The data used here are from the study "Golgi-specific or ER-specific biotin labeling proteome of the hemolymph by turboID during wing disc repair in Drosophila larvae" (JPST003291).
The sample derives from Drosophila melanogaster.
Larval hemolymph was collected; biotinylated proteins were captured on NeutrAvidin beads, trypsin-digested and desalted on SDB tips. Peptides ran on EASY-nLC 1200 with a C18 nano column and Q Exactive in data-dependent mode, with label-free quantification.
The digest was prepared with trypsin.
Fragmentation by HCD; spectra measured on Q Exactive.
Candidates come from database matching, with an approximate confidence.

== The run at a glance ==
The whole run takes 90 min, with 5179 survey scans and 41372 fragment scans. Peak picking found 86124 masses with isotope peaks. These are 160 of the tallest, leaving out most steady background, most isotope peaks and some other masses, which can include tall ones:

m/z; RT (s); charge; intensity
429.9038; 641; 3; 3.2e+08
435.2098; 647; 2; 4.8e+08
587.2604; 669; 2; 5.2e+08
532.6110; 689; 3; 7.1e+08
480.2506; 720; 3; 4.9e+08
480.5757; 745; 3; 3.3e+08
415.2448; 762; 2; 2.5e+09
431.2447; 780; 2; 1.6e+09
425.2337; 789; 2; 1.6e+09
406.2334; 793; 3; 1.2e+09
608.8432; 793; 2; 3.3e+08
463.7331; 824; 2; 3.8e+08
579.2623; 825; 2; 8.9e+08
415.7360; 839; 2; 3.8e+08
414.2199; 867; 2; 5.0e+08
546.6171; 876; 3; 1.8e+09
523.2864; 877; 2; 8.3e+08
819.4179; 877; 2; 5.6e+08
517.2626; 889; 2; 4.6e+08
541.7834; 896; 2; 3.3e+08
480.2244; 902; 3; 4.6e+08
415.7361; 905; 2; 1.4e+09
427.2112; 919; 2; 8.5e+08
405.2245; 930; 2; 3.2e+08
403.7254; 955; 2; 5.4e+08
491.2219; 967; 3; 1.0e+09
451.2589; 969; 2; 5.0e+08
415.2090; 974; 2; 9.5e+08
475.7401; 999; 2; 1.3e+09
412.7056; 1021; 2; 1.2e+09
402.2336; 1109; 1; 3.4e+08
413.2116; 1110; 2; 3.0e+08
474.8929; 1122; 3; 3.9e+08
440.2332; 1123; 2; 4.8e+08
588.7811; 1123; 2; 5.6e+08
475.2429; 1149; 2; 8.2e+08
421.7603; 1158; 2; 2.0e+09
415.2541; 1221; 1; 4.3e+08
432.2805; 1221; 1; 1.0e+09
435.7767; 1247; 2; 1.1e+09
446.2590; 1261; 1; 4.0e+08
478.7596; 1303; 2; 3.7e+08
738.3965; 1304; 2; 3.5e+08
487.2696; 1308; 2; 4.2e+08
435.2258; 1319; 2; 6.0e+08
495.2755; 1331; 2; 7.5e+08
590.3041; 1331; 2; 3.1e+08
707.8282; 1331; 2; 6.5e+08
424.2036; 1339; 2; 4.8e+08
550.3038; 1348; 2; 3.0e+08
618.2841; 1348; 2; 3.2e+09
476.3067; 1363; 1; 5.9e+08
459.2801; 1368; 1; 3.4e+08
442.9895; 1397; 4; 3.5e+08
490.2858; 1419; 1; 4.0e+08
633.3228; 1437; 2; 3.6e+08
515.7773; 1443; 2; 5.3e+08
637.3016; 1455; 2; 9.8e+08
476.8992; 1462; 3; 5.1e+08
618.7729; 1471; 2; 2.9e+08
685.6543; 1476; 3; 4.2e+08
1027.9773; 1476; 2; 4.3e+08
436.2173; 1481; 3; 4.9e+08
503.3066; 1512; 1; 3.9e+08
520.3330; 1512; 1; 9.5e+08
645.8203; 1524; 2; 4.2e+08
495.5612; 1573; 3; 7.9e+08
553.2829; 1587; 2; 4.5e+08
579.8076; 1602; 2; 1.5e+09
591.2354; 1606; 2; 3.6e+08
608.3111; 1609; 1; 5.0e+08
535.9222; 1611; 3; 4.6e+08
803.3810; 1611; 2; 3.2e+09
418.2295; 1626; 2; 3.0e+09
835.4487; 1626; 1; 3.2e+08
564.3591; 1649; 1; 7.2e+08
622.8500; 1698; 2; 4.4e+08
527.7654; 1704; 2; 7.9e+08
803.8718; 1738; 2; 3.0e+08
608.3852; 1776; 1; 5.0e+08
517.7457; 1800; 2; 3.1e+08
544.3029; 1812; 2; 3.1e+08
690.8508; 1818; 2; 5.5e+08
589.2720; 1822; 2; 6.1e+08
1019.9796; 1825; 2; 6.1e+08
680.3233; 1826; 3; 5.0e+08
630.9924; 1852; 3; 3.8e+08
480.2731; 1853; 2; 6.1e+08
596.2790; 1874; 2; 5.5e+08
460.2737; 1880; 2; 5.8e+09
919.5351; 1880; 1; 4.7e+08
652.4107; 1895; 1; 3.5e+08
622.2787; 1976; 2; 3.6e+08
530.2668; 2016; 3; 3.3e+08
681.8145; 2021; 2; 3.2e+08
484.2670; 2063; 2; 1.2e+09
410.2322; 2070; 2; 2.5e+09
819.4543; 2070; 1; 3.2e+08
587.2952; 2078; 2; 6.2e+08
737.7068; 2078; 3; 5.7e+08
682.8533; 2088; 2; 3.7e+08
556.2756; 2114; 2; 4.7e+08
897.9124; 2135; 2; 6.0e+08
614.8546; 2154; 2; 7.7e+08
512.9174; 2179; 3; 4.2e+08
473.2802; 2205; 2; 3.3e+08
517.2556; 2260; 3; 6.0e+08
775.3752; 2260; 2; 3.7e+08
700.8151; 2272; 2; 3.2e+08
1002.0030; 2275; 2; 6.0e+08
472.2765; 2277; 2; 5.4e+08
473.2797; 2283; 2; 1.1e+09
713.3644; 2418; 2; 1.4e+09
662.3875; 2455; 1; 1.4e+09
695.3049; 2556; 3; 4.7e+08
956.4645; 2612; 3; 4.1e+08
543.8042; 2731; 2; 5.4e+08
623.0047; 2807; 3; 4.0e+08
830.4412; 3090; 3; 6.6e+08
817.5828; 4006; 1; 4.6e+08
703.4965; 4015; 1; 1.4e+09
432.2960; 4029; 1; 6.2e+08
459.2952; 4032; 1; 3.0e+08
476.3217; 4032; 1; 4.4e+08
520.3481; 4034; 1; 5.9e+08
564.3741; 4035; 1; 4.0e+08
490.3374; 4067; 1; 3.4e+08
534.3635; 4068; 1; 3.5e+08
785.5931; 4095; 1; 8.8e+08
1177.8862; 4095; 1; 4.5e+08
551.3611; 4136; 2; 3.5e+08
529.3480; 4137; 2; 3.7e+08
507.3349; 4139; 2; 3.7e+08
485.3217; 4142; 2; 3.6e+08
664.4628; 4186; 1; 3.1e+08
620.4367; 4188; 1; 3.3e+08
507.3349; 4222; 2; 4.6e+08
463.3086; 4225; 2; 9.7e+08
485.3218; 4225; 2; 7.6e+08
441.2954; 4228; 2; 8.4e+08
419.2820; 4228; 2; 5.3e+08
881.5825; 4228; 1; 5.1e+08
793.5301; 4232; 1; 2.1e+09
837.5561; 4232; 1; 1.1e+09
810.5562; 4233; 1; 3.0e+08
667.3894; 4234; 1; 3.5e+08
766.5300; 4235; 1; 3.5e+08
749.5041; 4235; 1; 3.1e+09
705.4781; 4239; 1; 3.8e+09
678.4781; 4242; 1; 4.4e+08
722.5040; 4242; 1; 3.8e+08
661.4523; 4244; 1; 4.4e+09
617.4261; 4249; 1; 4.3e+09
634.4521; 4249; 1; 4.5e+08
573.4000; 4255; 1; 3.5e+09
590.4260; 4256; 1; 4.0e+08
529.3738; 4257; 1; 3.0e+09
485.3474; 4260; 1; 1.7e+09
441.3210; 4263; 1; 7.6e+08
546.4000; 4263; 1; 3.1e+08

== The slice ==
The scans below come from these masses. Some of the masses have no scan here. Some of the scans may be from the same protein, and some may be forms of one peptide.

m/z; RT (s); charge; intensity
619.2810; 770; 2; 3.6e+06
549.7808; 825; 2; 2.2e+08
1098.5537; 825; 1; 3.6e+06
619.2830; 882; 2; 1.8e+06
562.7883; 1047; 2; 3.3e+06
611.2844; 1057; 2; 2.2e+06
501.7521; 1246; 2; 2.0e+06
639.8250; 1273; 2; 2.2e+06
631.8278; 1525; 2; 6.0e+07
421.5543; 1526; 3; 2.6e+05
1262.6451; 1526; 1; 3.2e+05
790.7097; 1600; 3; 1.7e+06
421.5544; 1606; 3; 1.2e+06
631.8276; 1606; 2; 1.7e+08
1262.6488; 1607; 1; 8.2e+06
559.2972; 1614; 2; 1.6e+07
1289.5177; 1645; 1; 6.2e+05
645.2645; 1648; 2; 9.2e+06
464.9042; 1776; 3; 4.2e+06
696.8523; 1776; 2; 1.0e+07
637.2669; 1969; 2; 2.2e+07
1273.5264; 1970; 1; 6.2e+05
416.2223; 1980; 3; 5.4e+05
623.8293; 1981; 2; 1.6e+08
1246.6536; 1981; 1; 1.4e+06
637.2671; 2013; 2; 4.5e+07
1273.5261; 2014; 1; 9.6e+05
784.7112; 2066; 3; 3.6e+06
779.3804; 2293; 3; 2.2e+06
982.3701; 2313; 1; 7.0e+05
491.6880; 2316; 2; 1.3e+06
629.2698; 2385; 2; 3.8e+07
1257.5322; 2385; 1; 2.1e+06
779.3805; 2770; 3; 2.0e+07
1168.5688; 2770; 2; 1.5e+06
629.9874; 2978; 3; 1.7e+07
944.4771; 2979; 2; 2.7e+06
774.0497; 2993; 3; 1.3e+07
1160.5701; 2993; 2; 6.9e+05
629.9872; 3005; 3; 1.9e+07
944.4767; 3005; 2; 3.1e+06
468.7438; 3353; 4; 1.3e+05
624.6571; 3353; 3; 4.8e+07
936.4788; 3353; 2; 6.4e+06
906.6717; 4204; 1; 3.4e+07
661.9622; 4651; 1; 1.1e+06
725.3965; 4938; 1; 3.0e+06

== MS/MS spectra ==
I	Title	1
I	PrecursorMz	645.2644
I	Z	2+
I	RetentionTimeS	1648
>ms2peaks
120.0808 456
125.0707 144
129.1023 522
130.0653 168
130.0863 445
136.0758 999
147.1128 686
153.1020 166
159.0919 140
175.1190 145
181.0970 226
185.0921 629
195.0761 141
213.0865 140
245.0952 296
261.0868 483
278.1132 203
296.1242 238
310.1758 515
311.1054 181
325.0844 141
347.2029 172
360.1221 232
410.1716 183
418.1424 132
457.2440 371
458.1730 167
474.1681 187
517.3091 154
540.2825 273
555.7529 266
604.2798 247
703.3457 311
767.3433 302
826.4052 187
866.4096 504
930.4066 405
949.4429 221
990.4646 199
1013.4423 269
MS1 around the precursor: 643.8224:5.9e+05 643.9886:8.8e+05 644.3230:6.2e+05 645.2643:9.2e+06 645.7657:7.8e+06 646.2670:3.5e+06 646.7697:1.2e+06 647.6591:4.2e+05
Likeliest peptide: DPM(ox)YYM(ox)FYK - 0.99
Peak labels:
ion	m/z
y1	147.1128
y2	310.1758
y3	457.2440
y4	604.2798
y5	767.3433
y6	930.4066
b2	213.0865
b3	360.1221
y1-H2O	129.1023
y1-NH3	130.0863
y4-CH4SO	540.2825
y5-CH4SO	703.3457
y6-CH4SO	866.4096
y7-CH4SO	1013.4423
b2-H2O	195.0761
b3-CH4SO	296.1242
a2	185.0921
int(PM(ox))	245.0952
int(M(ox)Y)	311.1054
int(YM(ox)F)	458.1730
int(M(ox)YY)	474.1681
immonium F	120.0808
immonium Y	136.0758

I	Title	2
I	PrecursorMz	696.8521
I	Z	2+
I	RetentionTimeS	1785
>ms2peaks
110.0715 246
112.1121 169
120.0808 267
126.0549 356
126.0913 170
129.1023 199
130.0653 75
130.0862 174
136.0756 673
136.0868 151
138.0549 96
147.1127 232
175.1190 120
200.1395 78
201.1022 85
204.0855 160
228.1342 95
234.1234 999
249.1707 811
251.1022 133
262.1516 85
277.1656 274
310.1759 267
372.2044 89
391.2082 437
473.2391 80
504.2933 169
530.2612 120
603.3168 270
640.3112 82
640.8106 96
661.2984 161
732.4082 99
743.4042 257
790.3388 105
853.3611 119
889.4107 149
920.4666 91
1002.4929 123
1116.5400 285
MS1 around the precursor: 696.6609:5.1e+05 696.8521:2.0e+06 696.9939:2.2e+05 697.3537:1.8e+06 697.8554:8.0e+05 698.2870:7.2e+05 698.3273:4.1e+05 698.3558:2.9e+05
Likeliest peptide: (+26)-IHNIVEMGYYK - 0.85
Peak labels:
ion	m/z
y1	147.1127
y2	310.1759
y3	473.2391
y4	530.2612
y5	661.2984
y6	790.3388
y7	889.4107
y8	1002.4929
y9	1116.5400
b2	277.1656
b3	391.2082
b4	504.2933
b6	732.4082
b8	920.4666
y1-H2O	129.1023
y1-NH3	130.0862
a1	112.1121
a2	249.1707
int(NI-CO)	200.1395
int(NI)	228.1342
immonium H	110.0715
immonium Y	136.0756

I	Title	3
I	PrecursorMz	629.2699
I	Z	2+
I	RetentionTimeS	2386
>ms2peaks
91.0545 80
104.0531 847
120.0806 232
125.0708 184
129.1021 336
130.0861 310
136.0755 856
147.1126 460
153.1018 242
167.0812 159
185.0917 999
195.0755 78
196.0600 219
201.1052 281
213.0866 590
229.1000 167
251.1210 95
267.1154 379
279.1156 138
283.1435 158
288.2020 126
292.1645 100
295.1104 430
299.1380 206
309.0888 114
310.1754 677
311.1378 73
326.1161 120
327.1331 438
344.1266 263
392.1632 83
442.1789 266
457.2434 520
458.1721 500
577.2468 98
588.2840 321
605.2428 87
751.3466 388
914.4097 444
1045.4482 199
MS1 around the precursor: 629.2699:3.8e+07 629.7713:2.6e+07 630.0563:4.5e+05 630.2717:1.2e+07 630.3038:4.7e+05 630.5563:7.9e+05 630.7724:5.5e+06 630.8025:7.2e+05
Compared with scan 1, the neutral mass is about 31.99 Da lighter. Shared peaks include that scan's b2, y1, y2 and y3.
Likeliest peptide: DPMYYMFYK - 0.99
Peak labels:
ion	m/z
y1	147.1126
y2	310.1754
y3	457.2434
y4	588.2840
y5	751.3466
y6	914.4097
y7	1045.4482
b2	213.0866
b3	344.1266
y1-H2O	129.1021
y1-NH3	130.0861
y2-H2O	292.1645
b2-H2O	195.0755
b3-H2O	326.1161
a2	185.0917
int(PM-CO)	201.1052
int(PM)	229.1000
int(MF-CO)	251.1210
int(MY-CO)	267.1154
int(MF)	279.1156
int(FY-CO)	283.1435
int(MY)	295.1104
int(YY-CO)	299.1380
int(FY)	311.1378
int(YY)	327.1331
int(PMY)	392.1632
int(YMF)	442.1789
int(MYY)	458.1721
int(YYMF)	605.2428
immonium M	104.0531
immonium F	120.0806
immonium Y	136.0755

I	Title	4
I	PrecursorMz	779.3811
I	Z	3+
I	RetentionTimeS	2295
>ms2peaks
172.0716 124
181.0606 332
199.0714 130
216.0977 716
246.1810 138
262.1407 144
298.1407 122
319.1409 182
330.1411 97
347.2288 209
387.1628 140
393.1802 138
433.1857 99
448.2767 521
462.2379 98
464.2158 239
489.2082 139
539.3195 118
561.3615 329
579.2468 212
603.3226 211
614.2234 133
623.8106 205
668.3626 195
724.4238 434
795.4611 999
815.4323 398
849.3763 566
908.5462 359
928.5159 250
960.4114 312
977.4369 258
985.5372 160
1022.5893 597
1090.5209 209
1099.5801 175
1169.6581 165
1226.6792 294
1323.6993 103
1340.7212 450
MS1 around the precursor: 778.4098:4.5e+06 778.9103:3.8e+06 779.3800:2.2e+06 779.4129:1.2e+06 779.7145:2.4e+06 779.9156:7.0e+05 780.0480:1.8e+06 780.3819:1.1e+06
Likeliest peptide: KPEAIEFIGNM(ox)LQGNVDAMDK - 0.99
Peak labels:
ion	m/z
y2	262.1407
y3	393.1802
y4	464.2158
y5	579.2468
y8	849.3763
y9	977.4369
y10	1090.5209
b5	539.3195
b6	668.3626
b7	815.4323
b8	928.5159
b9	985.5372
b10	1099.5801
b11^2+	623.8106
y9-NH3	960.4114
int(PEA)	298.1407
Likely interfering peptide: SQNGFNIAYITTVK (2+, m/z 778.41): b2 216.0977, y2 246.1810, b3 330.1411, y3 347.2288, b4 387.1628, y4 448.2767, y5 561.3615, y6 724.4238, y7 795.4611, y8 908.5462, y9 1022.5893, y10 1169.6581, y11 1226.6792, y12 1340.7212

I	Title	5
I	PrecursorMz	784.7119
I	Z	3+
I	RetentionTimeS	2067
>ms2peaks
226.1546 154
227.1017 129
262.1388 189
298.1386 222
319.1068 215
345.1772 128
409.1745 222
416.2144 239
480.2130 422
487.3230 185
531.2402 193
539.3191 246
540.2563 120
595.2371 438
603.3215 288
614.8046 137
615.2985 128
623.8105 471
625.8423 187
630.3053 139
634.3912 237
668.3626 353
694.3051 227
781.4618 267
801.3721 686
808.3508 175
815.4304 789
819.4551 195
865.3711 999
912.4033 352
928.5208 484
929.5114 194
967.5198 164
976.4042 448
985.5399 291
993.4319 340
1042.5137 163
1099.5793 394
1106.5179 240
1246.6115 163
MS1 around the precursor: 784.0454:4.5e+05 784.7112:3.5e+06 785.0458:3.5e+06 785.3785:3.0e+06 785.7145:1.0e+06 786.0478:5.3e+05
Compared with scan 4, this peptide measures about 15.99 Da heavier. The peaks in common include that scan's b5, b6, b7, b8, b9, b10, b11^2+ and y2. Shifted by that mass: that scan's y3 to 409.1745, y4 to 480.2130, y5 to 595.2371, y8 to 865.3711, y9 to 993.4319.
Likeliest peptide: KPEAIEFIGNM(ox)LQGNVDAM(ox)DK - 0.99
Peak labels:
ion	m/z
y2	262.1388
y3	409.1745
y4	480.2130
y5	595.2371
y6	694.3051
y7	808.3508
y8	865.3711
y9	993.4319
y10	1106.5179
b2	226.1546
b5	539.3191
b6	668.3626
b7	815.4304
b8	928.5208
b9	985.5399
b10	1099.5793
b11	1246.6115
b11^2+	623.8105
y3-CH4SO	345.1772
y4-CH4SO	416.2144
y5-CH4SO	531.2402
y6-CH4SO	630.3053
y8-CH4SO	801.3721
y9-NH3	976.4042
y10-CH4SO	1042.5137
b9-H2O	967.5198
b11-H2O^2+	614.8046
b11-NH3^2+	615.2985
int(PE)	227.1017
int(PEA)	298.1386
int(GNM(ox))	319.1068

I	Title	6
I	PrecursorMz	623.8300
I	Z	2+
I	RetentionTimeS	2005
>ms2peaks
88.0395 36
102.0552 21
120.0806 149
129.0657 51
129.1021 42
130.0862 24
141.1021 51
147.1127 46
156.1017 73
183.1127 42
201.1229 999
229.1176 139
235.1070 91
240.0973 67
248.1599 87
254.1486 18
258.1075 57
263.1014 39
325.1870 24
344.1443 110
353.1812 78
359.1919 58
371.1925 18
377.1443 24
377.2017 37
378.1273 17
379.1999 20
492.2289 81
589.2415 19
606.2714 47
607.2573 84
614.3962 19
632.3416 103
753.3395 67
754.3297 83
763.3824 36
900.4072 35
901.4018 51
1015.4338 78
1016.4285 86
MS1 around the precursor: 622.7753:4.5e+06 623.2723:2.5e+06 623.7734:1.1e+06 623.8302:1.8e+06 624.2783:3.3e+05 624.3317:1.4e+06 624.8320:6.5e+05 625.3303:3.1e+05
Likeliest peptide: EQLLMPGVTMK - 0.90
Peak labels:
ion	m/z
y1	147.1127
y3	379.1999
y6	632.3416
y7	763.3824
b2	258.1075
b3	371.1925
y1-H2O	129.1021
y1-NH3	130.0862
b2-H2O	240.0973
b3-H2O	353.1812
a1	102.0552
Likely interfering peptide: DIDFFNDETK (2+, m/z 622.28): b2 229.1176, y2 248.1599, b3 344.1443, y3 377.2017, y4 492.2289, y5 606.2714, y6 753.3395, y7 900.4072, y8 1015.4338

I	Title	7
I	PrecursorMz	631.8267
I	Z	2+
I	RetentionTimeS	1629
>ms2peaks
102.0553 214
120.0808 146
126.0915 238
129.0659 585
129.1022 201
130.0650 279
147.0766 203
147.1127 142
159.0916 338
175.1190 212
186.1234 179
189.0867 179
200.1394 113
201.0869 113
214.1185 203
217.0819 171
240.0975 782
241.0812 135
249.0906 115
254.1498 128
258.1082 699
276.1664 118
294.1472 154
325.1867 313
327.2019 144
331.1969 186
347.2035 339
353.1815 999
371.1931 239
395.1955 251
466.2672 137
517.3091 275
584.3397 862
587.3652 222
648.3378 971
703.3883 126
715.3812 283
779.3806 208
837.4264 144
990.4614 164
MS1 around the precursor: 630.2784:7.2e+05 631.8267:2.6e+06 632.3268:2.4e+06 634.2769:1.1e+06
Against scan 6, the neutral mass is about 15.99 Da heavier. Shared peaks include that scan's b2, b3 and y1. Moved by the same mass: that scan's y3 to 395.1955, y6 to 648.3378, y7 to 779.3806.
Likeliest peptide: EQLLMPGVTM(ox)K - 0.99
Peak labels:
ion	m/z
y1	147.1127
y2	294.1472
y3	395.1955
y6	648.3378
y7	779.3806
b2	258.1082
b3	371.1931
y1-H2O	129.1022
y3-CH4SO	331.1969
y6-CH4SO	584.3397
y7-CH4SO	715.3812
b2-H2O	240.0975
b2-NH3	241.0812
b3-H2O	353.1815
b4-H2O	466.2672
a1	102.0553
int(TM(ox))	249.0906
int(PGV)	254.1498

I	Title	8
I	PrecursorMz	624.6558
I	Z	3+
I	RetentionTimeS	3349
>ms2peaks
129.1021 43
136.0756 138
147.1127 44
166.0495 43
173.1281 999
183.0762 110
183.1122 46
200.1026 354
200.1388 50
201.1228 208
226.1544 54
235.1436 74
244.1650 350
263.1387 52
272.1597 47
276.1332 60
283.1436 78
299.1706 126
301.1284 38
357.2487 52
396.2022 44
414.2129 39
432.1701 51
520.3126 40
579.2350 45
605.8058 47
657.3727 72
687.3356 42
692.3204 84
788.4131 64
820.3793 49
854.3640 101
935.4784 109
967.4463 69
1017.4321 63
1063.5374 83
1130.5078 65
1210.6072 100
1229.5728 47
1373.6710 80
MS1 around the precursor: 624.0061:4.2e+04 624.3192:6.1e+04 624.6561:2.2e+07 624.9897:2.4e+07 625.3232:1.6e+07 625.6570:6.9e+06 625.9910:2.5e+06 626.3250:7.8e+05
Likeliest peptide: SIAQVYFQFMHYLPK - 0.99
Peak labels:
ion	m/z
y1	147.1127
y2	244.1650
y3	357.2487
y4	520.3126
y5	657.3727
y6	788.4131
y7	935.4784
y8	1063.5374
y9	1210.6072
y9^2+	605.8058
y10	1373.6710
y10^2+	687.3356
b2	201.1228
b3	272.1597
y1-H2O	129.1021
y2-H2O	226.1544
b2-H2O	183.1122
a2	173.1281
int(AQ)	200.1026
int(VY-CO)	235.1436
int(VY)	263.1387
int(FQ)	276.1332
int(AQV)	299.1706
int(HY)	301.1284
int(HYL)	414.2129
int(MHY)	432.1701
int(FMHY)	579.2350
immonium Y	136.0756

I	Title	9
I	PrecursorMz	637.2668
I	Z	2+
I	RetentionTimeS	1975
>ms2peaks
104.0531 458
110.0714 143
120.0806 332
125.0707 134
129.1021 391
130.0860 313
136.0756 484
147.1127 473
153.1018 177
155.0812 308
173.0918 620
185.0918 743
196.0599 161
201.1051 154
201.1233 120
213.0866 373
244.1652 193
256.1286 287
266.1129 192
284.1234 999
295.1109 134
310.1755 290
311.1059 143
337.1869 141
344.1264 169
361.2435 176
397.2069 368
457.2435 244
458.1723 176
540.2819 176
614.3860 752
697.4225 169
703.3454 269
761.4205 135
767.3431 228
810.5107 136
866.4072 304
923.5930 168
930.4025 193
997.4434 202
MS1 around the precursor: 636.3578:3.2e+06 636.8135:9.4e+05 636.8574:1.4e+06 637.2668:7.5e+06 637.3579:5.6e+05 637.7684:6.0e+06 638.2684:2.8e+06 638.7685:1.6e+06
Against scan 1, the neutral mass is about 16.00 Da lighter. Shared peaks include that scan's b2, y1, y2, y3, y5 and y6. Moved by the same mass: scan 1's b3 to 344.1264.
Likeliest peptide: DPMYYM(ox)FYK - 0.99
Peak labels:
ion	m/z
y1	147.1127
y2	310.1755
y3	457.2435
y5	767.3431
y6	930.4025
b2	213.0866
b3	344.1264
y1-H2O	129.1021
y1-NH3	130.0860
y4-CH4SO	540.2819
y5-CH4SO	703.3454
y6-CH4SO	866.4072
y7-CH4SO	997.4434
a2	185.0918
int(MYY)	458.1723
immonium M	104.0531
immonium F	120.0806
immonium Y	136.0756

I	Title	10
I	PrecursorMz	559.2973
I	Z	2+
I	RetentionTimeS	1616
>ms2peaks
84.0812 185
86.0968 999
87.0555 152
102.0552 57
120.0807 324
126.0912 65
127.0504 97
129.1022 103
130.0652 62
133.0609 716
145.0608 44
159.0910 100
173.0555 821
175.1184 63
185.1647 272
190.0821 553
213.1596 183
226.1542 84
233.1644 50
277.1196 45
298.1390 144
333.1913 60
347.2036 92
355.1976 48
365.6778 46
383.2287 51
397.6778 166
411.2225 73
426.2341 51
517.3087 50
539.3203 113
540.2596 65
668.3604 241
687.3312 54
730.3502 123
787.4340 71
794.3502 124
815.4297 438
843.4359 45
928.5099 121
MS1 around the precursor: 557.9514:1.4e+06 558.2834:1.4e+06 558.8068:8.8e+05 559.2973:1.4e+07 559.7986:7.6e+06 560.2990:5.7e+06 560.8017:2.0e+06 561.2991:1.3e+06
Compared with scan 4, the neutral mass is about 1218.54 Da lighter. The peaks in common include scan 4's b5, b6, b7 and b8.
Likeliest peptide: KPEAIEFIGN - 0.99
Peak labels:
ion	m/z
y1	133.0609
y2	190.0821
b2	226.1542
b3	355.1976
b4	426.2341
b5	539.3203
b6	668.3604
b7	815.4297
b8	928.5099
y2-NH3	173.0555
a7	787.4340
int(EF)	277.1196
int(PEA)	298.1390
int(PEAI)	411.2225
int(PEAIEF)	687.3312
immonium K-NH3	84.0812
immonium L/I	86.0968
immonium N	87.0555
immonium E	102.0552
immonium F	120.0807

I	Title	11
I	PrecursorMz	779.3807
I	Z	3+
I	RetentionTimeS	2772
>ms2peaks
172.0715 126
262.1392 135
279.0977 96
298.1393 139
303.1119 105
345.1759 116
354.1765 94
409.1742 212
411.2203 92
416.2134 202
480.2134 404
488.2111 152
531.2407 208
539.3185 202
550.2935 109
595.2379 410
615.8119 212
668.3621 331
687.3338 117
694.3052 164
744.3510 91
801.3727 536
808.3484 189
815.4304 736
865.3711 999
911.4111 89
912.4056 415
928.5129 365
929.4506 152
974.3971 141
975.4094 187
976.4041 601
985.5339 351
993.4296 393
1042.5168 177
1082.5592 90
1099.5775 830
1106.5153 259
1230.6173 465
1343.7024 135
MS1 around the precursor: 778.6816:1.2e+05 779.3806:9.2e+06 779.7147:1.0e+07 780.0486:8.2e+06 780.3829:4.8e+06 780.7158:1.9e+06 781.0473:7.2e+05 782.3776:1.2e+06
Same precursor as scan 4, but 8 min later. A modification may sit on another residue here, which would move the fragments between the two sites. Shared peaks include that scan's b5, b6, b7, b8, b9, b10 and y2.
Likeliest peptide: KPEAIEFIGNMLQGNVDAM(ox)DK - 0.99
Peak labels:
ion	m/z
y2	262.1392
y3	409.1742
y4	480.2134
y5	595.2379
y6	694.3052
y7	808.3484
y8	865.3711
y9	993.4296
y10	1106.5153
b5	539.3185
b6	668.3621
b7	815.4304
b8	928.5129
b9	985.5339
b10	1099.5775
b10^2+	550.2935
b11	1230.6173
b11^2+	615.8119
b12	1343.7024
y3-CH4SO	345.1759
y4-CH4SO	416.2134
y5-CH4SO	531.2407
y7-CH4SO	744.3510
y8-CH4SO	801.3727
y9-NH3	976.4041
y9-H2O^2+	488.2111
y10-CH4SO	1042.5168
b10-NH3	1082.5592
int(GN)	172.0715
int(PEA)	298.1393
int(GNM)	303.1119
int(PEAI)	411.2203
int(PEAIEF)	687.3338

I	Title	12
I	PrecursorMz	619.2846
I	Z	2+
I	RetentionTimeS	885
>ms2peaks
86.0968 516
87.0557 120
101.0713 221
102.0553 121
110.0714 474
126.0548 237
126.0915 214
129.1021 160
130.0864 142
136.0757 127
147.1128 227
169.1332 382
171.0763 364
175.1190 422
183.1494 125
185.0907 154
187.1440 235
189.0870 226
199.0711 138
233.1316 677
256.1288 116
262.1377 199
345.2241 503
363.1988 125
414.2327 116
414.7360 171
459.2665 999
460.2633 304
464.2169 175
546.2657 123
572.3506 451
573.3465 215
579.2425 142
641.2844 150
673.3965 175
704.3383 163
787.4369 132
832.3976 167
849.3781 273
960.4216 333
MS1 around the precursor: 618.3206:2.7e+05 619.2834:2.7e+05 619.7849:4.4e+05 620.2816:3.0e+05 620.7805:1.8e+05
Compared with scan 4, this peptide measures about 1098.57 Da lighter. The peaks in common include scan 4's y2, y4, y5 and y8.
Likeliest peptide: M(ox)LQGNVDAMDK - 0.70
Peak labels:
ion	m/z
y1	147.1128
y2	262.1377
y4	464.2169
y5	579.2425
y8	849.3781
y1-H2O	129.1021
y1-NH3	130.0864
a2	233.1316
immonium L/I	86.0968
immonium N	87.0557
immonium Q	101.0713

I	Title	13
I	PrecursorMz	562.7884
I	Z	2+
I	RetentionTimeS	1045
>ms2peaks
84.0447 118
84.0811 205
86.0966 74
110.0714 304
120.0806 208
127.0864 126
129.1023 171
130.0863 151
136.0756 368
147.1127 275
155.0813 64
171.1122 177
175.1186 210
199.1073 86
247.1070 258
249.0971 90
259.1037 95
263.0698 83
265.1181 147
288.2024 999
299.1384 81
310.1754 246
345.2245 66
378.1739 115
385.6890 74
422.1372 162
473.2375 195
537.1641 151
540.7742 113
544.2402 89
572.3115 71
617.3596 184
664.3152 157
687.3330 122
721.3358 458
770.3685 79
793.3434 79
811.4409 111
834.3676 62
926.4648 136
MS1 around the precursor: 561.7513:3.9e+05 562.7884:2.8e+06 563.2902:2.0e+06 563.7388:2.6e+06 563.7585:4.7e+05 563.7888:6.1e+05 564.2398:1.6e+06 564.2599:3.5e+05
Likeliest peptide: (+26)-TADGHTIDLR - 0.80
Peak labels:
ion	m/z
y1	175.1186
y2	288.2024
y5	617.3596
y7	811.4409
y8	926.4648
b2	199.1073
a2	171.1122
immonium L/I	86.0966
immonium H	110.0714

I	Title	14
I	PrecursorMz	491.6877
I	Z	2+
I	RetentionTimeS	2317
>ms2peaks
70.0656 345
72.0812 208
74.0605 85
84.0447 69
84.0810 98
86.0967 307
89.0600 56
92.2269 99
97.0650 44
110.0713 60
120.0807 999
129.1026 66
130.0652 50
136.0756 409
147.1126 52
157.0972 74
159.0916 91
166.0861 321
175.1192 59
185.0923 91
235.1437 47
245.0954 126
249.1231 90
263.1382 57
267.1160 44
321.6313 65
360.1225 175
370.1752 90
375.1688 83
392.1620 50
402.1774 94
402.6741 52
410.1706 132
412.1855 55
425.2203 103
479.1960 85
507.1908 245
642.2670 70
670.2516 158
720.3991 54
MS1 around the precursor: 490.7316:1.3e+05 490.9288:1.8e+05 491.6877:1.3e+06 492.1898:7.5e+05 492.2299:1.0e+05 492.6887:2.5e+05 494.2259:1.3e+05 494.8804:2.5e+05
Likeliest peptide: DPMYYM(ox)F - 0.85 / DPM(ox)YYMF - 0.10
The doubt is over which residue is modified.
Peak labels (best match):
ion	m/z
y1	166.0861
b4	507.1908
b5	670.2516
y2-CH4SO	249.1231
y3-CH4SO	412.1855
a2	185.0923
a4	479.1960
int(PMY)	392.1620
immonium P	70.0656
immonium F	120.0807
immonium Y	136.0756

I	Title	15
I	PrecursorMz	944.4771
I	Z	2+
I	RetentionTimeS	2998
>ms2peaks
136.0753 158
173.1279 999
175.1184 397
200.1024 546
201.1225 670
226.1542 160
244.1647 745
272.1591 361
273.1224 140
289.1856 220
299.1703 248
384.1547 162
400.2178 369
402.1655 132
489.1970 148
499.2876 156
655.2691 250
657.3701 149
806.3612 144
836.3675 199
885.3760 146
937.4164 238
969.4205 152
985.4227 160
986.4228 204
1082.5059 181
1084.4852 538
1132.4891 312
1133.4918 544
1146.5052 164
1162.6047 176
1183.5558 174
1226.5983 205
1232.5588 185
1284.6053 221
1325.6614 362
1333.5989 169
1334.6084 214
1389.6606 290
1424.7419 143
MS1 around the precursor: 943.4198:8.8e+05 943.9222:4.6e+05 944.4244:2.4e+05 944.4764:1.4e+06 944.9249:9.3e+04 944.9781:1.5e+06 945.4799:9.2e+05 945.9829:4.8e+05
Against scan 8, this peptide measures about 15.99 Da heavier. Recurring here: scan 8's b2, b3, y2 and y5. Moved by the same mass: scan 8's y9 to 1226.5983, y10 to 1389.6606.
Likeliest peptide: SIAQVYFQFM(ox)HYLPK - 0.99
Peak labels:
ion	m/z
y2	244.1647
y5	657.3701
y9	1226.5983
y10	1389.6606
b2	201.1225
b3	272.1591
b4	400.2178
b5	499.2876
y2-H2O	226.1542
y9-CH4SO	1162.6047
y10-CH4SO	1325.6614
a2	173.1279
int(AQV)	299.1703
immonium Y	136.0753

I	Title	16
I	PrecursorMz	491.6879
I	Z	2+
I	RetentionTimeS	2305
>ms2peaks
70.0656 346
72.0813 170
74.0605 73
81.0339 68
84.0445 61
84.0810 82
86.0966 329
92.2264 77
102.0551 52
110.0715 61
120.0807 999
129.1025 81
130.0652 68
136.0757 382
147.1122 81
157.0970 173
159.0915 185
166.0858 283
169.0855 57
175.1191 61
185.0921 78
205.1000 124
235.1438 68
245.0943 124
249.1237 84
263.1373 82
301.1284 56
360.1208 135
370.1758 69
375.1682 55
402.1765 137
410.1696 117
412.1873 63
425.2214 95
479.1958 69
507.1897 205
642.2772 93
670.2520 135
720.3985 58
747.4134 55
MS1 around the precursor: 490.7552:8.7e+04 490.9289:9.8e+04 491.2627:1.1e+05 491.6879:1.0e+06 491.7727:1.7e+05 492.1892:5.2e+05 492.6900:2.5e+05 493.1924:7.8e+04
Likeliest peptide: DPMYYM(ox)F - 0.40
Peak labels:
ion	m/z
y1	166.0858
b4	507.1897
b5	670.2520
y2-CH4SO	249.1237
y3-CH4SO	412.1873
a2	185.0921
a4	479.1958
immonium P	70.0656
immonium F	120.0807
immonium Y	136.0757

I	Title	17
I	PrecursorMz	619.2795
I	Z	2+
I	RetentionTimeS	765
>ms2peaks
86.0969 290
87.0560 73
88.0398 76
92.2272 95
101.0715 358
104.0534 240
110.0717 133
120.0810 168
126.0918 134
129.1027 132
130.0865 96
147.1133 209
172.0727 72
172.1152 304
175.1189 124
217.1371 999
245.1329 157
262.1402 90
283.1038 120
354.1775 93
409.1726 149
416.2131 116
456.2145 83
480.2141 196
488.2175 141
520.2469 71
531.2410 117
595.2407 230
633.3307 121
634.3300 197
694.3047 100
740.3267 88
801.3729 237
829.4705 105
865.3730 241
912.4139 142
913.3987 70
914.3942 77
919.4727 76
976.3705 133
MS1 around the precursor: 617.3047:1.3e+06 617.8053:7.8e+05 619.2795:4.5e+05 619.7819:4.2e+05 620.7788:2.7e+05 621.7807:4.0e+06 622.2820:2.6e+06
Against scan 11, the neutral mass is about 1098.58 Da lighter. The peaks in common include scan 11's y2, y3, y4, y5, y6 and y8. Moved by the same mass: scan 11's b12 to 245.1329 (b2 here).
Likeliest peptide: MLQGNVDAM(ox)DK - 0.99
Peak labels:
ion	m/z
y1	147.1133
y2	262.1402
y3	409.1726
y4	480.2141
y5	595.2407
y6	694.3047
y8	865.3730
b2	245.1329
y1-H2O	129.1027
y1-NH3	130.0865
y4-CH4SO	416.2131
y5-CH4SO	531.2410
y8-CH4SO	801.3729
y9-H2O^2+	488.2175
a2	217.1371
int(GN)	172.0727
immonium L/I	86.0969
immonium N	87.0560
immonium D	88.0398
immonium Q	101.0715
immonium M	104.0534

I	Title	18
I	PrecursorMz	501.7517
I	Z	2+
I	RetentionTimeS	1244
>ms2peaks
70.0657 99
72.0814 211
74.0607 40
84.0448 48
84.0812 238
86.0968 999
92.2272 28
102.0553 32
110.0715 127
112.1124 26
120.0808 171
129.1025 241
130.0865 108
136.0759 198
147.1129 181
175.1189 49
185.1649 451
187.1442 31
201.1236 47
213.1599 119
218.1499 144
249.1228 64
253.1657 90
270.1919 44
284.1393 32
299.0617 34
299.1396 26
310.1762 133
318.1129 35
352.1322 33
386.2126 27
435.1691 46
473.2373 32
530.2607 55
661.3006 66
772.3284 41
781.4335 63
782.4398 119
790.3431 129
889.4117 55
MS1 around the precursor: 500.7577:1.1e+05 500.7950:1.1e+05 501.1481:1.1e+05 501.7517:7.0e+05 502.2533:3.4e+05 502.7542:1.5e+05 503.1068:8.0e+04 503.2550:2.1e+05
Against scan 2, the neutral mass is about 390.20 Da lighter. Shared peaks include scan 2's y1, y2, y5, y6 and y7. Moved by the same mass: scan 2's b8 to 530.2607 (b5 here).
Likeliest peptide: IVEMGYYK - 0.99
Peak labels:
ion	m/z
y1	147.1129
y2	310.1762
y5	661.3006
y6	790.3431
y7	889.4117
b2	213.1599
b4	473.2373
b5	530.2607
y1-H2O	129.1025
y1-NH3	130.0865
y6-H2O	772.3284
a2	185.1649
int(EMG)	318.1129
int(MGY)	352.1322
immonium V	72.0814
immonium E-H2O	84.0448
immonium K-NH3	84.0812
immonium L/I	86.0968
immonium E	102.0553
immonium Y	136.0759

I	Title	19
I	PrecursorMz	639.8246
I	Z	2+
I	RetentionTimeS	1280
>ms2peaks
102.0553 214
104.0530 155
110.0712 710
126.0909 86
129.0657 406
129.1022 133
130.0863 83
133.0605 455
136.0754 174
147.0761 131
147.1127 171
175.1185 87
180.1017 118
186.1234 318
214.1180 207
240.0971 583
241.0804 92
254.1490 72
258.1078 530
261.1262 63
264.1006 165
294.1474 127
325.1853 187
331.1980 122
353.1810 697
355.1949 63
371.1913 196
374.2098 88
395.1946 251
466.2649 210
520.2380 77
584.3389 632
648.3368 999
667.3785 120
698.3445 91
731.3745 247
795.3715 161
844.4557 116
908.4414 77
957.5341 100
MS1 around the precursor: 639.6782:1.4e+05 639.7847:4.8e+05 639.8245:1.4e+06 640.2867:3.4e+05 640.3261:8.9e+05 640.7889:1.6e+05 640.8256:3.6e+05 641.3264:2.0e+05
Relative to scan 7, the neutral mass is about 16.00 Da heavier. The peaks in common include that scan's b2, b3, y1, y2, y3 and y6. Moved by the same mass: scan 7's y7 to 795.3715.
Likeliest peptide: EQLLM(ox)PGVTM(ox)K - 0.99
Peak labels:
ion	m/z
y1	147.1127
y2	294.1474
y3	395.1946
y6	648.3368
y7	795.3715
b2	258.1078
b3	371.1913
y1-H2O	129.1022
y1-NH3	130.0863
y3-CH4SO	331.1980
y6-CH4SO	584.3389
y7-CH4SO	731.3745
y8-CH4SO	844.4557
b2-H2O	240.0971
b2-NH3	241.0804
b3-H2O	353.1810
b4-H2O	466.2649
a1	102.0553
int(PGV)	254.1490
int(LM(ox))	261.1262
int(PGVT)	355.1949
int(LLM(ox))	374.2098
immonium M	104.0530

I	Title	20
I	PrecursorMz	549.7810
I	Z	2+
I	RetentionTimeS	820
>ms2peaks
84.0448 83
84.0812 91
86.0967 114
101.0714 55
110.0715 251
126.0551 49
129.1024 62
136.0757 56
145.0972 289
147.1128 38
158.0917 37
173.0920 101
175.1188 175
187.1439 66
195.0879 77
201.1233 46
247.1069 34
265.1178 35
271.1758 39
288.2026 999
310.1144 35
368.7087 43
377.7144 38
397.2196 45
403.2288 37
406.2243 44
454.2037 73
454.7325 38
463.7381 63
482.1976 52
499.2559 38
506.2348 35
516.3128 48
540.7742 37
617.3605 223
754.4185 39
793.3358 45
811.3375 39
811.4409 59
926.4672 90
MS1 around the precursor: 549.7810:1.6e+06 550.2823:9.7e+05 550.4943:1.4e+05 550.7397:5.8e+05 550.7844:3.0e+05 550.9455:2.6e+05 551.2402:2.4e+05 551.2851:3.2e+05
Likeliest peptide: TADGHTIDLR - 0.99
Peak labels:
ion	m/z
y1	175.1188
y2	288.2026
y3	403.2288
y4	516.3128
y5	617.3605
y6	754.4185
y6^2+	377.7144
y7	811.4409
y7^2+	406.2243
y8	926.4672
y8^2+	463.7381
y9^2+	499.2559
b2	173.0920
b5	482.1976
y1-NH3	158.0917
y2-NH3	271.1758
y6-H2O^2+	368.7087
y7-H2O^2+	397.2196
y8-H2O^2+	454.7325
a2	145.0972
a5	454.2037
prec-H2O^2+	540.7742
int(GH)	195.0879
int(DGH)	310.1144
immonium L/I	86.0967
immonium H	110.0715

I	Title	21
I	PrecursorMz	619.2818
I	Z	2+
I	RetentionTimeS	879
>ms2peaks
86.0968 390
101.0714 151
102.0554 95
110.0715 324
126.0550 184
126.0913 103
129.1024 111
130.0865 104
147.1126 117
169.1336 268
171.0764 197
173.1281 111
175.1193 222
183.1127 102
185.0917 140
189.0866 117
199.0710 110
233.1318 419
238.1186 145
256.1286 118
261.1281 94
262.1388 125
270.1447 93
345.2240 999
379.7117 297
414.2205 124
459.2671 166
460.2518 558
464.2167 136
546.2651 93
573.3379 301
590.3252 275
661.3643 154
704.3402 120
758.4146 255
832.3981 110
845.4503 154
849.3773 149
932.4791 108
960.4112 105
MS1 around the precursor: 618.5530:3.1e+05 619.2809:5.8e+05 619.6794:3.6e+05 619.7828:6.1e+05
Against scan 4, this peptide measures about 1098.57 Da lighter. The peaks in common include scan 4's y2, y4 and y8.
Likeliest peptide: M(ox)LQGNVDAMDK - 0.90
Peak labels:
ion	m/z
y1	147.1126
y2	262.1388
y4	464.2167
y8	849.3773
b2	261.1281
y1-H2O	129.1024
y1-NH3	130.0865
y9-NH3	960.4112
a2	233.1318
immonium L/I	86.0968
immonium Q	101.0714

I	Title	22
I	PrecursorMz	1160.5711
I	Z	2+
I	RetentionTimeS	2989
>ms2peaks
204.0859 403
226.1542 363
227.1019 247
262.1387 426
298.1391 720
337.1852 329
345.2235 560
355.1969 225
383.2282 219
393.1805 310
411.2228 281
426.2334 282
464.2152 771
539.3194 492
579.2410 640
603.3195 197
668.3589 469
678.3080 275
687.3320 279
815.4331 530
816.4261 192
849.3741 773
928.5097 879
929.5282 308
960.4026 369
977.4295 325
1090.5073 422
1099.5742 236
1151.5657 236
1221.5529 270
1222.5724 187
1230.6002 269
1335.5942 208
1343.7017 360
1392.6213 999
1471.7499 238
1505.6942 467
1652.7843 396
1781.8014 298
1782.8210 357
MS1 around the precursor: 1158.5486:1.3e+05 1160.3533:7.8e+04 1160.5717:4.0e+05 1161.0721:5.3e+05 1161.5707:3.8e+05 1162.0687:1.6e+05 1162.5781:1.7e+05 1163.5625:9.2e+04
Relative to scan 11, this peptide measures about 15.99 Da lighter. Shared peaks include that scan's b5, b6, b7, b8, b10, b11, b12 and y2. Moved by the same mass: that scan's y3 to 393.1805, y4 to 464.2152, y5 to 579.2410, y6 to 678.3080, y8 to 849.3741.
Likeliest peptide: KPEAIEFIGNMLQGNVDAMDK - 0.99
Peak labels:
ion	m/z
y2	262.1387
y3	393.1805
y4	464.2152
y5	579.2410
y6	678.3080
y8	849.3741
y9	977.4295
y10	1090.5073
y11	1221.5529
y12	1335.5942
y13	1392.6213
y14	1505.6942
y15	1652.7843
y16	1781.8014
b2	226.1542
b3	355.1969
b4	426.2334
b5	539.3194
b6	668.3589
b7	815.4331
b8	928.5097
b10	1099.5742
b11	1230.6002
b12	1343.7017
b13	1471.7499
y9-NH3	960.4026
b3-H2O	337.1852
prec-H2O^2+	1151.5657
int(PE)	227.1019
int(PEA)	298.1391
int(PEAI)	411.2228
int(PEAIEF)	687.3320

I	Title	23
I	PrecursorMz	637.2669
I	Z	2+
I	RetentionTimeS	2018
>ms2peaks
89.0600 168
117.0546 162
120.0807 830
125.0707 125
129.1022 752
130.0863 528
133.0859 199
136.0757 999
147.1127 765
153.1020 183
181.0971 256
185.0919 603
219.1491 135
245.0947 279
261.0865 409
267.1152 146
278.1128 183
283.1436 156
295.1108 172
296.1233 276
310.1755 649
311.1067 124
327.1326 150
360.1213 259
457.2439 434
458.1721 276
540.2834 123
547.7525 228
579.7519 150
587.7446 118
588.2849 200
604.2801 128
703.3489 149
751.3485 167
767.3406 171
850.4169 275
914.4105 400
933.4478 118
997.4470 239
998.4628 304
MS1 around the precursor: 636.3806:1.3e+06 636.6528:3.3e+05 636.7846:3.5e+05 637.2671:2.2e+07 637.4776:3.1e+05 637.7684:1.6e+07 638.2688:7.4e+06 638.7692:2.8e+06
The same precursor as scan 9. A modification may sit on another residue here, which would move the fragments between the two sites. The peaks in common include that scan's y1, y2 and y3.
Likeliest peptide: DPM(ox)YYMFYK - 0.99
Peak labels:
ion	m/z
y1	147.1127
y2	310.1755
y3	457.2439
y4	588.2849
y5	751.3485
y6	914.4105
y8^2+	579.7519
b3	360.1213
y1-H2O	129.1022
y1-NH3	130.0863
y7-CH4SO	997.4470
y8-CH4SO^2+	547.7525
b3-CH4SO	296.1233
a2	185.0919
int(PM(ox))	245.0947
int(YM-CO)	267.1152
int(YM)	295.1108
int(M(ox)Y)	311.1067
int(YY)	327.1326
int(YYM)	458.1721
immonium F	120.0807
immonium Y	136.0757

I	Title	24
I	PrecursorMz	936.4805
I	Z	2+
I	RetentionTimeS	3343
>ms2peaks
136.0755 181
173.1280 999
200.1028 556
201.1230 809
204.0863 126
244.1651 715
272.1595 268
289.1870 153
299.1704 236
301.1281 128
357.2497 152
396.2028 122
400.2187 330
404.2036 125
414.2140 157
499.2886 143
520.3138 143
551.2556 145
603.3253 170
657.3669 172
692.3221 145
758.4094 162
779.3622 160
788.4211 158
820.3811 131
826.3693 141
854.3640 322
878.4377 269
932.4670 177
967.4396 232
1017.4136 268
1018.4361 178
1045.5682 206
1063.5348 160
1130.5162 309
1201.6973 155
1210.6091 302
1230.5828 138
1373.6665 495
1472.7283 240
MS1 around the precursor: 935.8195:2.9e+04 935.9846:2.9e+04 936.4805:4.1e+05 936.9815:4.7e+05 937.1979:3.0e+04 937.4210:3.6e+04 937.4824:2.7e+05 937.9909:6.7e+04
Same neutral mass as scan 8, in a different charge state and at about the same time. Recurring here: that scan's y2, y3, y4, y5, y6, y8, y9 and y10.
Likeliest peptide: SIAQVYFQFMHYLPK - 0.99
Peak labels:
ion	m/z
y2	244.1651
y3	357.2497
y4	520.3138
y5	657.3669
y6	788.4211
y8	1063.5348
y9	1210.6091
y10	1373.6665
y11	1472.7283
b2	201.1230
b3	272.1595
b4	400.2187
b5	499.2886
a2	173.1280
int(AQ)	200.1028
int(AQV)	299.1704
int(HY)	301.1281
int(HYL)	414.2140
immonium Y	136.0755

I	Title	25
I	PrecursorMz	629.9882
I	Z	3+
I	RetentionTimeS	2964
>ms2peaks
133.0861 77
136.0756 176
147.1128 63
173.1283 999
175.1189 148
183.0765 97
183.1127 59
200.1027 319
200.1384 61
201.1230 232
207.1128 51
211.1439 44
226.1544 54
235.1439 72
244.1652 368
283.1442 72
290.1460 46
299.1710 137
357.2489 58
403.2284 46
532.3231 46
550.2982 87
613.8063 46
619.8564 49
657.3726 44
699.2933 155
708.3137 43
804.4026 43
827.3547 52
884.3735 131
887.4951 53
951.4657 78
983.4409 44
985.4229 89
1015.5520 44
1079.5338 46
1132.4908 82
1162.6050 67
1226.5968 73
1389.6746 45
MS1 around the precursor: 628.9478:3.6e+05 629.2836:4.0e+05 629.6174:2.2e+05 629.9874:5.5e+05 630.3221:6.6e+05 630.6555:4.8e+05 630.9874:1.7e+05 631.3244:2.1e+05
The same neutral mass as scan 15, in a different charge state. Shared peaks include that scan's b2, y2, y5, y9 and y10.
Likeliest peptide: SIAQVYFQFM(ox)HYLPK - 0.99
Peak labels:
ion	m/z
y1	147.1128
y2	244.1652
y3	357.2489
y5	657.3726
y6	804.4026
y7	951.4657
y8	1079.5338
y9	1226.5968
y9^2+	613.8063
y10	1389.6746
b2	201.1230
y2-H2O	226.1544
y9-CH4SO	1162.6050
b2-H2O	183.1127
a2	173.1283
int(AQ)	200.1027
int(LP)	211.1439
int(AQV)	299.1710
immonium Y	136.0756

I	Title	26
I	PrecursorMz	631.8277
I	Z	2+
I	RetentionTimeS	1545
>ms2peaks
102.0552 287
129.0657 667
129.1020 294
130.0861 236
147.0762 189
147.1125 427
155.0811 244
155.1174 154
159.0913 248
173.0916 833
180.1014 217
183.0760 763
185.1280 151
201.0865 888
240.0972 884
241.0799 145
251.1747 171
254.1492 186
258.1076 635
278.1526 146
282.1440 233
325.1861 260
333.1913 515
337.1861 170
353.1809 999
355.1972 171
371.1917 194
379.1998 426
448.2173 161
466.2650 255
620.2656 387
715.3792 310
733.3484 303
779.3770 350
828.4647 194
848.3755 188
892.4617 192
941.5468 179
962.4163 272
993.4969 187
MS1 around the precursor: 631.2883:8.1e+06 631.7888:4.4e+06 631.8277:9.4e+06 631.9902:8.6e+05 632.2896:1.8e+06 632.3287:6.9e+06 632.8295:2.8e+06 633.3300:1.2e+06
Same precursor as scan 7. A modification may sit on another residue here, which would move the fragments between the two sites. Shared peaks include that scan's b2, b3, y1 and y7.
Likeliest peptide: EQLLM(ox)PGVTMK - 0.95
Peak labels:
ion	m/z
y1	147.1125
y2	278.1526
y3	379.1998
y7	779.3770
y8	892.4617
b2	258.1076
b3	371.1917
y1-H2O	129.1020
y1-NH3	130.0861
y7-CH4SO	715.3792
y8-CH4SO	828.4647
y9-CH4SO	941.5468
b2-H2O	240.0972
b2-NH3	241.0799
b3-H2O	353.1809
b4-H2O	466.2650
a1	102.0552
int(PGV)	254.1492
int(PGVT)	355.1972

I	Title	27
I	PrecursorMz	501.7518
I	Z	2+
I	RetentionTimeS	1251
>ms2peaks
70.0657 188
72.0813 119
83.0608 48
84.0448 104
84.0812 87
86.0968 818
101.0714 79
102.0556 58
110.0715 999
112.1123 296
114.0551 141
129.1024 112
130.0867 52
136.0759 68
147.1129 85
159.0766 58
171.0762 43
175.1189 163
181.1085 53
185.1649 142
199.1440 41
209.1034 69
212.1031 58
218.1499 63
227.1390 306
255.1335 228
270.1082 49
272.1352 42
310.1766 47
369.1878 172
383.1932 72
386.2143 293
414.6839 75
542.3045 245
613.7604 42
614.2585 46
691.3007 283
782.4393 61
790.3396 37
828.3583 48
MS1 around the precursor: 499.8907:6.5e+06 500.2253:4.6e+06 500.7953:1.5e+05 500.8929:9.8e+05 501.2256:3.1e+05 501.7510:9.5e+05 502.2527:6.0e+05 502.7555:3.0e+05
The same precursor as scan 18 and at about the same time. Shared peaks include that scan's y1, y2 and y6.
Likeliest peptide: IVEMGYYK - 0.60
Peak labels:
ion	m/z
y1	147.1129
y2	310.1766
y6	790.3396
y1-H2O	129.1024
y1-NH3	130.0867
a2	185.1649
immonium V	72.0813
immonium E-H2O	84.0448
immonium K-NH3	84.0812
immonium L/I	86.0968
immonium E	102.0556
immonium Y	136.0759

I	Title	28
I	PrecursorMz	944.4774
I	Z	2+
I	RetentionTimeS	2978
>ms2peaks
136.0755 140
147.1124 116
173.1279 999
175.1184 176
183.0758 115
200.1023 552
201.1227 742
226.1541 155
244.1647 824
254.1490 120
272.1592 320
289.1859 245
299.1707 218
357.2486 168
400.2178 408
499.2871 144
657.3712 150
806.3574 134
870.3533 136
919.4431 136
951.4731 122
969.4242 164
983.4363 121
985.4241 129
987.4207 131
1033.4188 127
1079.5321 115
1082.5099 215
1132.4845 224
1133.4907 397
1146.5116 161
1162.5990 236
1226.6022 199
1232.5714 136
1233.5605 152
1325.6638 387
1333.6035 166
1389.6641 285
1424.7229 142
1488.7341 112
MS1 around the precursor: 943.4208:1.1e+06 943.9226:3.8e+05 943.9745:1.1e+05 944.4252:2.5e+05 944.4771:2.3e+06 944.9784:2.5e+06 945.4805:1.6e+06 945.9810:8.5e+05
The same precursor as scan 15 and at about the same time. Recurring here: scan 15's b2, b3, b4, b5, y2, y5, y9 and y10.
Likeliest peptide: SIAQVYFQFM(ox)HYLPK - 0.99
Peak labels:
ion	m/z
y1	147.1124
y2	244.1647
y3	357.2486
y5	657.3712
y7	951.4731
y8	1079.5321
y9	1226.6022
y10	1389.6641
y11	1488.7341
b2	201.1227
b3	272.1592
b4	400.2178
b5	499.2871
y2-H2O	226.1541
y9-CH4SO	1162.5990
y10-CH4SO	1325.6638
b3-H2O	254.1490
a2	173.1279
int(AQ)	200.1023
int(AQV)	299.1707
immonium Y	136.0755

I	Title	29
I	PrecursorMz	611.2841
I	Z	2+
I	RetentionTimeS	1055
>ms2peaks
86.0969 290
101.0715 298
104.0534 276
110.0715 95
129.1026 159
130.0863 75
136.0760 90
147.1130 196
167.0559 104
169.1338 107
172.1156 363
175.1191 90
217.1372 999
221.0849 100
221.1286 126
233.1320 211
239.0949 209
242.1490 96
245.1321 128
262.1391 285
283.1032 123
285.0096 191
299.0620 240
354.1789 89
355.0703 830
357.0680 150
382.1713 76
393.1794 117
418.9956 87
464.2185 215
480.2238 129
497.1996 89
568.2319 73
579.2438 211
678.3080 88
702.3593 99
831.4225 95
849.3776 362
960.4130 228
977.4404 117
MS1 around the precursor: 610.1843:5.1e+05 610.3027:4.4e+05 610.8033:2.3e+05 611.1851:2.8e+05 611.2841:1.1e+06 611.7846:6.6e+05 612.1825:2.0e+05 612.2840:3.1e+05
Compared with scan 17, this peptide measures about 15.99 Da lighter. Recurring here: scan 17's b2, y1 and y2. Moved by the same mass: scan 17's y3 to 393.1794, y4 to 464.2185, y5 to 579.2438, y6 to 678.3080, y8 to 849.3776.
Likeliest peptide: MLQGNVDAMDK - 0.99
Peak labels:
ion	m/z
y1	147.1130
y2	262.1391
y3	393.1794
y4	464.2185
y5	579.2438
y6	678.3080
y8	849.3776
y9	977.4404
b2	245.1321
y1-H2O	129.1026
y1-NH3	130.0863
y9-H2O^2+	480.2238
a2	217.1372
int(LQ)	242.1490
immonium L/I	86.0969
immonium Q	101.0715
immonium M	104.0534

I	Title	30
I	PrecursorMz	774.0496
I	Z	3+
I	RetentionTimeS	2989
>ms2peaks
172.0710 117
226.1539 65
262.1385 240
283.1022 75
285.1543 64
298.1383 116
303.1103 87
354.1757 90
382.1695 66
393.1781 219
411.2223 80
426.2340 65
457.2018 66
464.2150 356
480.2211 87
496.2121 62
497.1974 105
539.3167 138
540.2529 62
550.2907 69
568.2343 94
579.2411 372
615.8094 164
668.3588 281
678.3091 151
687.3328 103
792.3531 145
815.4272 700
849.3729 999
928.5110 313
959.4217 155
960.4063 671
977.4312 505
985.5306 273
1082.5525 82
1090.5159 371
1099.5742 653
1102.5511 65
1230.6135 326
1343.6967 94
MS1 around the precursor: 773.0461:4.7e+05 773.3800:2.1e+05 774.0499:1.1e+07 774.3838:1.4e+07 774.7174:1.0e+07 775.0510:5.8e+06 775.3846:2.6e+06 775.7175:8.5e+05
The same neutral mass as scan 22, in a different charge state and at about the same time. The peaks in common include scan 22's y2, y3, y4, y5, y6, y8, y9 and y10.
Likeliest peptide: KPEAIEFIGNMLQGNVDAMDK - 0.99
Peak labels:
ion	m/z
y2	262.1385
y3	393.1781
y4	464.2150
y5	579.2411
y6	678.3091
y7	792.3531
y8	849.3729
y9	977.4312
y10	1090.5159
b2	226.1539
b4	426.2340
b5	539.3167
b6	668.3588
b7	815.4272
b8	928.5110
b9	985.5306
b10	1099.5742
b10^2+	550.2907
b11	1230.6135
b11^2+	615.8094
b12	1343.6967
y9-H2O	959.4217
y9-NH3	960.4063
b10-NH3	1082.5525
int(GN)	172.0710
int(IGN)	285.1543
int(PEA)	298.1383
int(GNM)	303.1103
int(PEAI)	411.2223
int(PEAIEF)	687.3328

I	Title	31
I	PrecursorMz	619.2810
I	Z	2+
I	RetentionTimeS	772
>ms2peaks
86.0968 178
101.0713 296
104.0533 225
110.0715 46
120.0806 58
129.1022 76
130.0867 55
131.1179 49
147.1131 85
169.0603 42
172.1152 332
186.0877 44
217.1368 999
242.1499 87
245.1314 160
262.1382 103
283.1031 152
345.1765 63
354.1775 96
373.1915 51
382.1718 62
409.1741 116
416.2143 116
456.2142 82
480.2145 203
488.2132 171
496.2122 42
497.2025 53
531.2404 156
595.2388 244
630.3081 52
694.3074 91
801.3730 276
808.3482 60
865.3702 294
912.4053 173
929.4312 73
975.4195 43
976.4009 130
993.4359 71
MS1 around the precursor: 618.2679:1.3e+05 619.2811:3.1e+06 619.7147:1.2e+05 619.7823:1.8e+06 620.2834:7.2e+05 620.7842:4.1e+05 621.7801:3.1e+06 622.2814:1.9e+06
The same precursor as scan 17 and at about the same time. Recurring here: that scan's b2, y1, y2, y3, y4, y5, y6 and y8.
Likeliest peptide: MLQGNVDAM(ox)DK - 0.99
Peak labels:
ion	m/z
y1	147.1131
y2	262.1382
y3	409.1741
y4	480.2145
y5	595.2388
y6	694.3074
y7	808.3482
y8	865.3702
y9	993.4359
b2	245.1314
b3	373.1915
y1-H2O	129.1022
y1-NH3	130.0867
y3-CH4SO	345.1765
y4-CH4SO	416.2143
y5-CH4SO	531.2404
y6-CH4SO	630.3081
y8-CH4SO	801.3730
y9-CH4SO	929.4312
y9-H2O	975.4195
y9-NH3	976.4009
y9-H2O^2+	488.2132
a2	217.1368
int(QG)	186.0877
int(LQ)	242.1499
immonium L/I	86.0968
immonium Q	101.0713
immonium M	104.0533

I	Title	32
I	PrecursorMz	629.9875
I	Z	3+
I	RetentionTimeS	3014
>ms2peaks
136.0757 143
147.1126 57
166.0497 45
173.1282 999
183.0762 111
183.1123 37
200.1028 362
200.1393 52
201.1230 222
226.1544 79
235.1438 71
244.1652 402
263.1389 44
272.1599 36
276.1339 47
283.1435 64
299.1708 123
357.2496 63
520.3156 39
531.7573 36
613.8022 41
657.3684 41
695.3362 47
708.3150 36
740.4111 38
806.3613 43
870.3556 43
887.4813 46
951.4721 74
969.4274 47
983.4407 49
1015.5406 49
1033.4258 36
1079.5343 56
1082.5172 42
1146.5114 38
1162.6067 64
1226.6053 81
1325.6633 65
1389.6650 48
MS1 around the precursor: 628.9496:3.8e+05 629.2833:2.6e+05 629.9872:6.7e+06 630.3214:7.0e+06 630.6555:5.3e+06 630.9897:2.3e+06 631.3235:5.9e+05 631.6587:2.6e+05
Same neutral mass as scan 28, at another charge. The peaks in common include scan 28's y1, y2, y3, y5, y7, y8, y9 and y10.
Likeliest peptide: SIAQVYFQFM(ox)HYLPK - 0.99
Peak labels:
ion	m/z
y1	147.1126
y2	244.1652
y3	357.2496
y4	520.3156
y5	657.3684
y7	951.4721
y8	1079.5343
y9	1226.6053
y9^2+	613.8022
y10	1389.6650
y10^2+	695.3362
b2	201.1230
b3	272.1599
y2-H2O	226.1544
y6-CH4SO	740.4111
y7-CH4SO	887.4813
y8-CH4SO	1015.5406
y8-NH3^2+	531.7573
y9-CH4SO	1162.6067
y10-CH4SO	1325.6633
b2-H2O	183.1123
a2	173.1282
int(AQ)	200.1028
int(VY-CO)	235.1438
int(VY)	263.1389
int(FQ)	276.1339
int(AQV)	299.1708
immonium Y	136.0757

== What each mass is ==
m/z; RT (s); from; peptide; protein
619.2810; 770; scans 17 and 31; MLQGNVDAM(ox)DK; Lsp1beta
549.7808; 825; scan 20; TADGHTIDLR; Lsp1beta
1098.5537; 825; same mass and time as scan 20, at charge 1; TADGHTIDLR; Lsp1beta
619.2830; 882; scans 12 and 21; M(ox)LQGNVDAMDK; Lsp1beta
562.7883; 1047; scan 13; (+26)-TADGHTIDLR (uncertain); Lsp1beta, if the peptide is right
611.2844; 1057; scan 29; MLQGNVDAMDK; Lsp1beta
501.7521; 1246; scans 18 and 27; IVEMGYYK; Lsp1beta
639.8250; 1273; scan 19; EQLLM(ox)PGVTM(ox)K; Lsp1beta
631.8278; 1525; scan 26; EQLLM(ox)PGVTMK; Lsp1beta
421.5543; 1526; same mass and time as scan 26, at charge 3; EQLLM(ox)PGVTMK; Lsp1beta
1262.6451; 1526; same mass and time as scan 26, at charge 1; EQLLM(ox)PGVTMK; Lsp1beta
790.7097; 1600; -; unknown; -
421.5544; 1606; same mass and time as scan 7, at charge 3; EQLLMPGVTM(ox)K; Lsp1beta
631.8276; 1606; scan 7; EQLLMPGVTM(ox)K; Lsp1beta
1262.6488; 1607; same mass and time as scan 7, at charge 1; EQLLMPGVTM(ox)K; Lsp1beta
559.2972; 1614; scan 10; KPEAIEFIGN; Lsp1beta
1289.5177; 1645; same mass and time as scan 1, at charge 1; DPM(ox)YYM(ox)FYK; Lsp1beta
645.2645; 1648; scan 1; DPM(ox)YYM(ox)FYK; Lsp1beta
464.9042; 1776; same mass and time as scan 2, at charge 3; (+26)-IHNIVEMGYYK; Lsp1beta
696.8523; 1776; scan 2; (+26)-IHNIVEMGYYK; Lsp1beta
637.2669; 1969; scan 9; DPMYYM(ox)FYK; Lsp1beta
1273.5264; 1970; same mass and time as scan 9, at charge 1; DPMYYM(ox)FYK; Lsp1beta
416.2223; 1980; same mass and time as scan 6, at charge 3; EQLLMPGVTMK; Lsp1beta
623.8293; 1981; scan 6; EQLLMPGVTMK; Lsp1beta
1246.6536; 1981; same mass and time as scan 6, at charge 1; EQLLMPGVTMK; Lsp1beta
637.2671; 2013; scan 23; DPM(ox)YYMFYK; Lsp1beta
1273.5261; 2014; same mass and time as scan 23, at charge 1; DPM(ox)YYMFYK; Lsp1beta
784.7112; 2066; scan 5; KPEAIEFIGNM(ox)LQGNVDAM(ox)DK; Lsp1beta
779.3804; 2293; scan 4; KPEAIEFIGNM(ox)LQGNVDAMDK; Lsp1beta
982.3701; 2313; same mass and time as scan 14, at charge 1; DPMYYM(ox)F (site uncertain); Lsp1beta
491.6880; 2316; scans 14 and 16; DPMYYM(ox)F (site uncertain); Lsp1beta
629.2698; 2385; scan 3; DPMYYMFYK; Lsp1beta
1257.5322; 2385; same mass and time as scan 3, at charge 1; DPMYYMFYK; Lsp1beta
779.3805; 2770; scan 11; KPEAIEFIGNMLQGNVDAM(ox)DK; Lsp1beta
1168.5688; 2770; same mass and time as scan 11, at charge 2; KPEAIEFIGNMLQGNVDAM(ox)DK; Lsp1beta
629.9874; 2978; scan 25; SIAQVYFQFM(ox)HYLPK; Lsp1beta
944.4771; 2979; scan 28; SIAQVYFQFM(ox)HYLPK; Lsp1beta
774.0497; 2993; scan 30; KPEAIEFIGNMLQGNVDAMDK; Lsp1beta
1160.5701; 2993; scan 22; KPEAIEFIGNMLQGNVDAMDK; Lsp1beta
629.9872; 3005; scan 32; SIAQVYFQFM(ox)HYLPK; Lsp1beta
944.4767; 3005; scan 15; SIAQVYFQFM(ox)HYLPK; Lsp1beta
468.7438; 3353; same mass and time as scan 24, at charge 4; SIAQVYFQFMHYLPK; Lsp1beta
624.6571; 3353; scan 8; SIAQVYFQFMHYLPK; Lsp1beta
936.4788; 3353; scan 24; SIAQVYFQFMHYLPK; Lsp1beta
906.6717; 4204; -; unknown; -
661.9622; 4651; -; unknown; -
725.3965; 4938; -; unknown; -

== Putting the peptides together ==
- Scans 1, 2, 3, 4, 5, 6, 7, 8, 9, 10, 11, 14, 15, 17, 18, 19, 20, 21, 22, 23, 24, 25, 26, 28, 29, 30, 31 and 32: 10 peptides of Larval serum protein 1 beta chain (Lsp1beta, P11996). These scans cover residues 403-444, 482-505 and 509-519 of its 789 residues. Scans 12, 13, 16 and 27 may belong here too.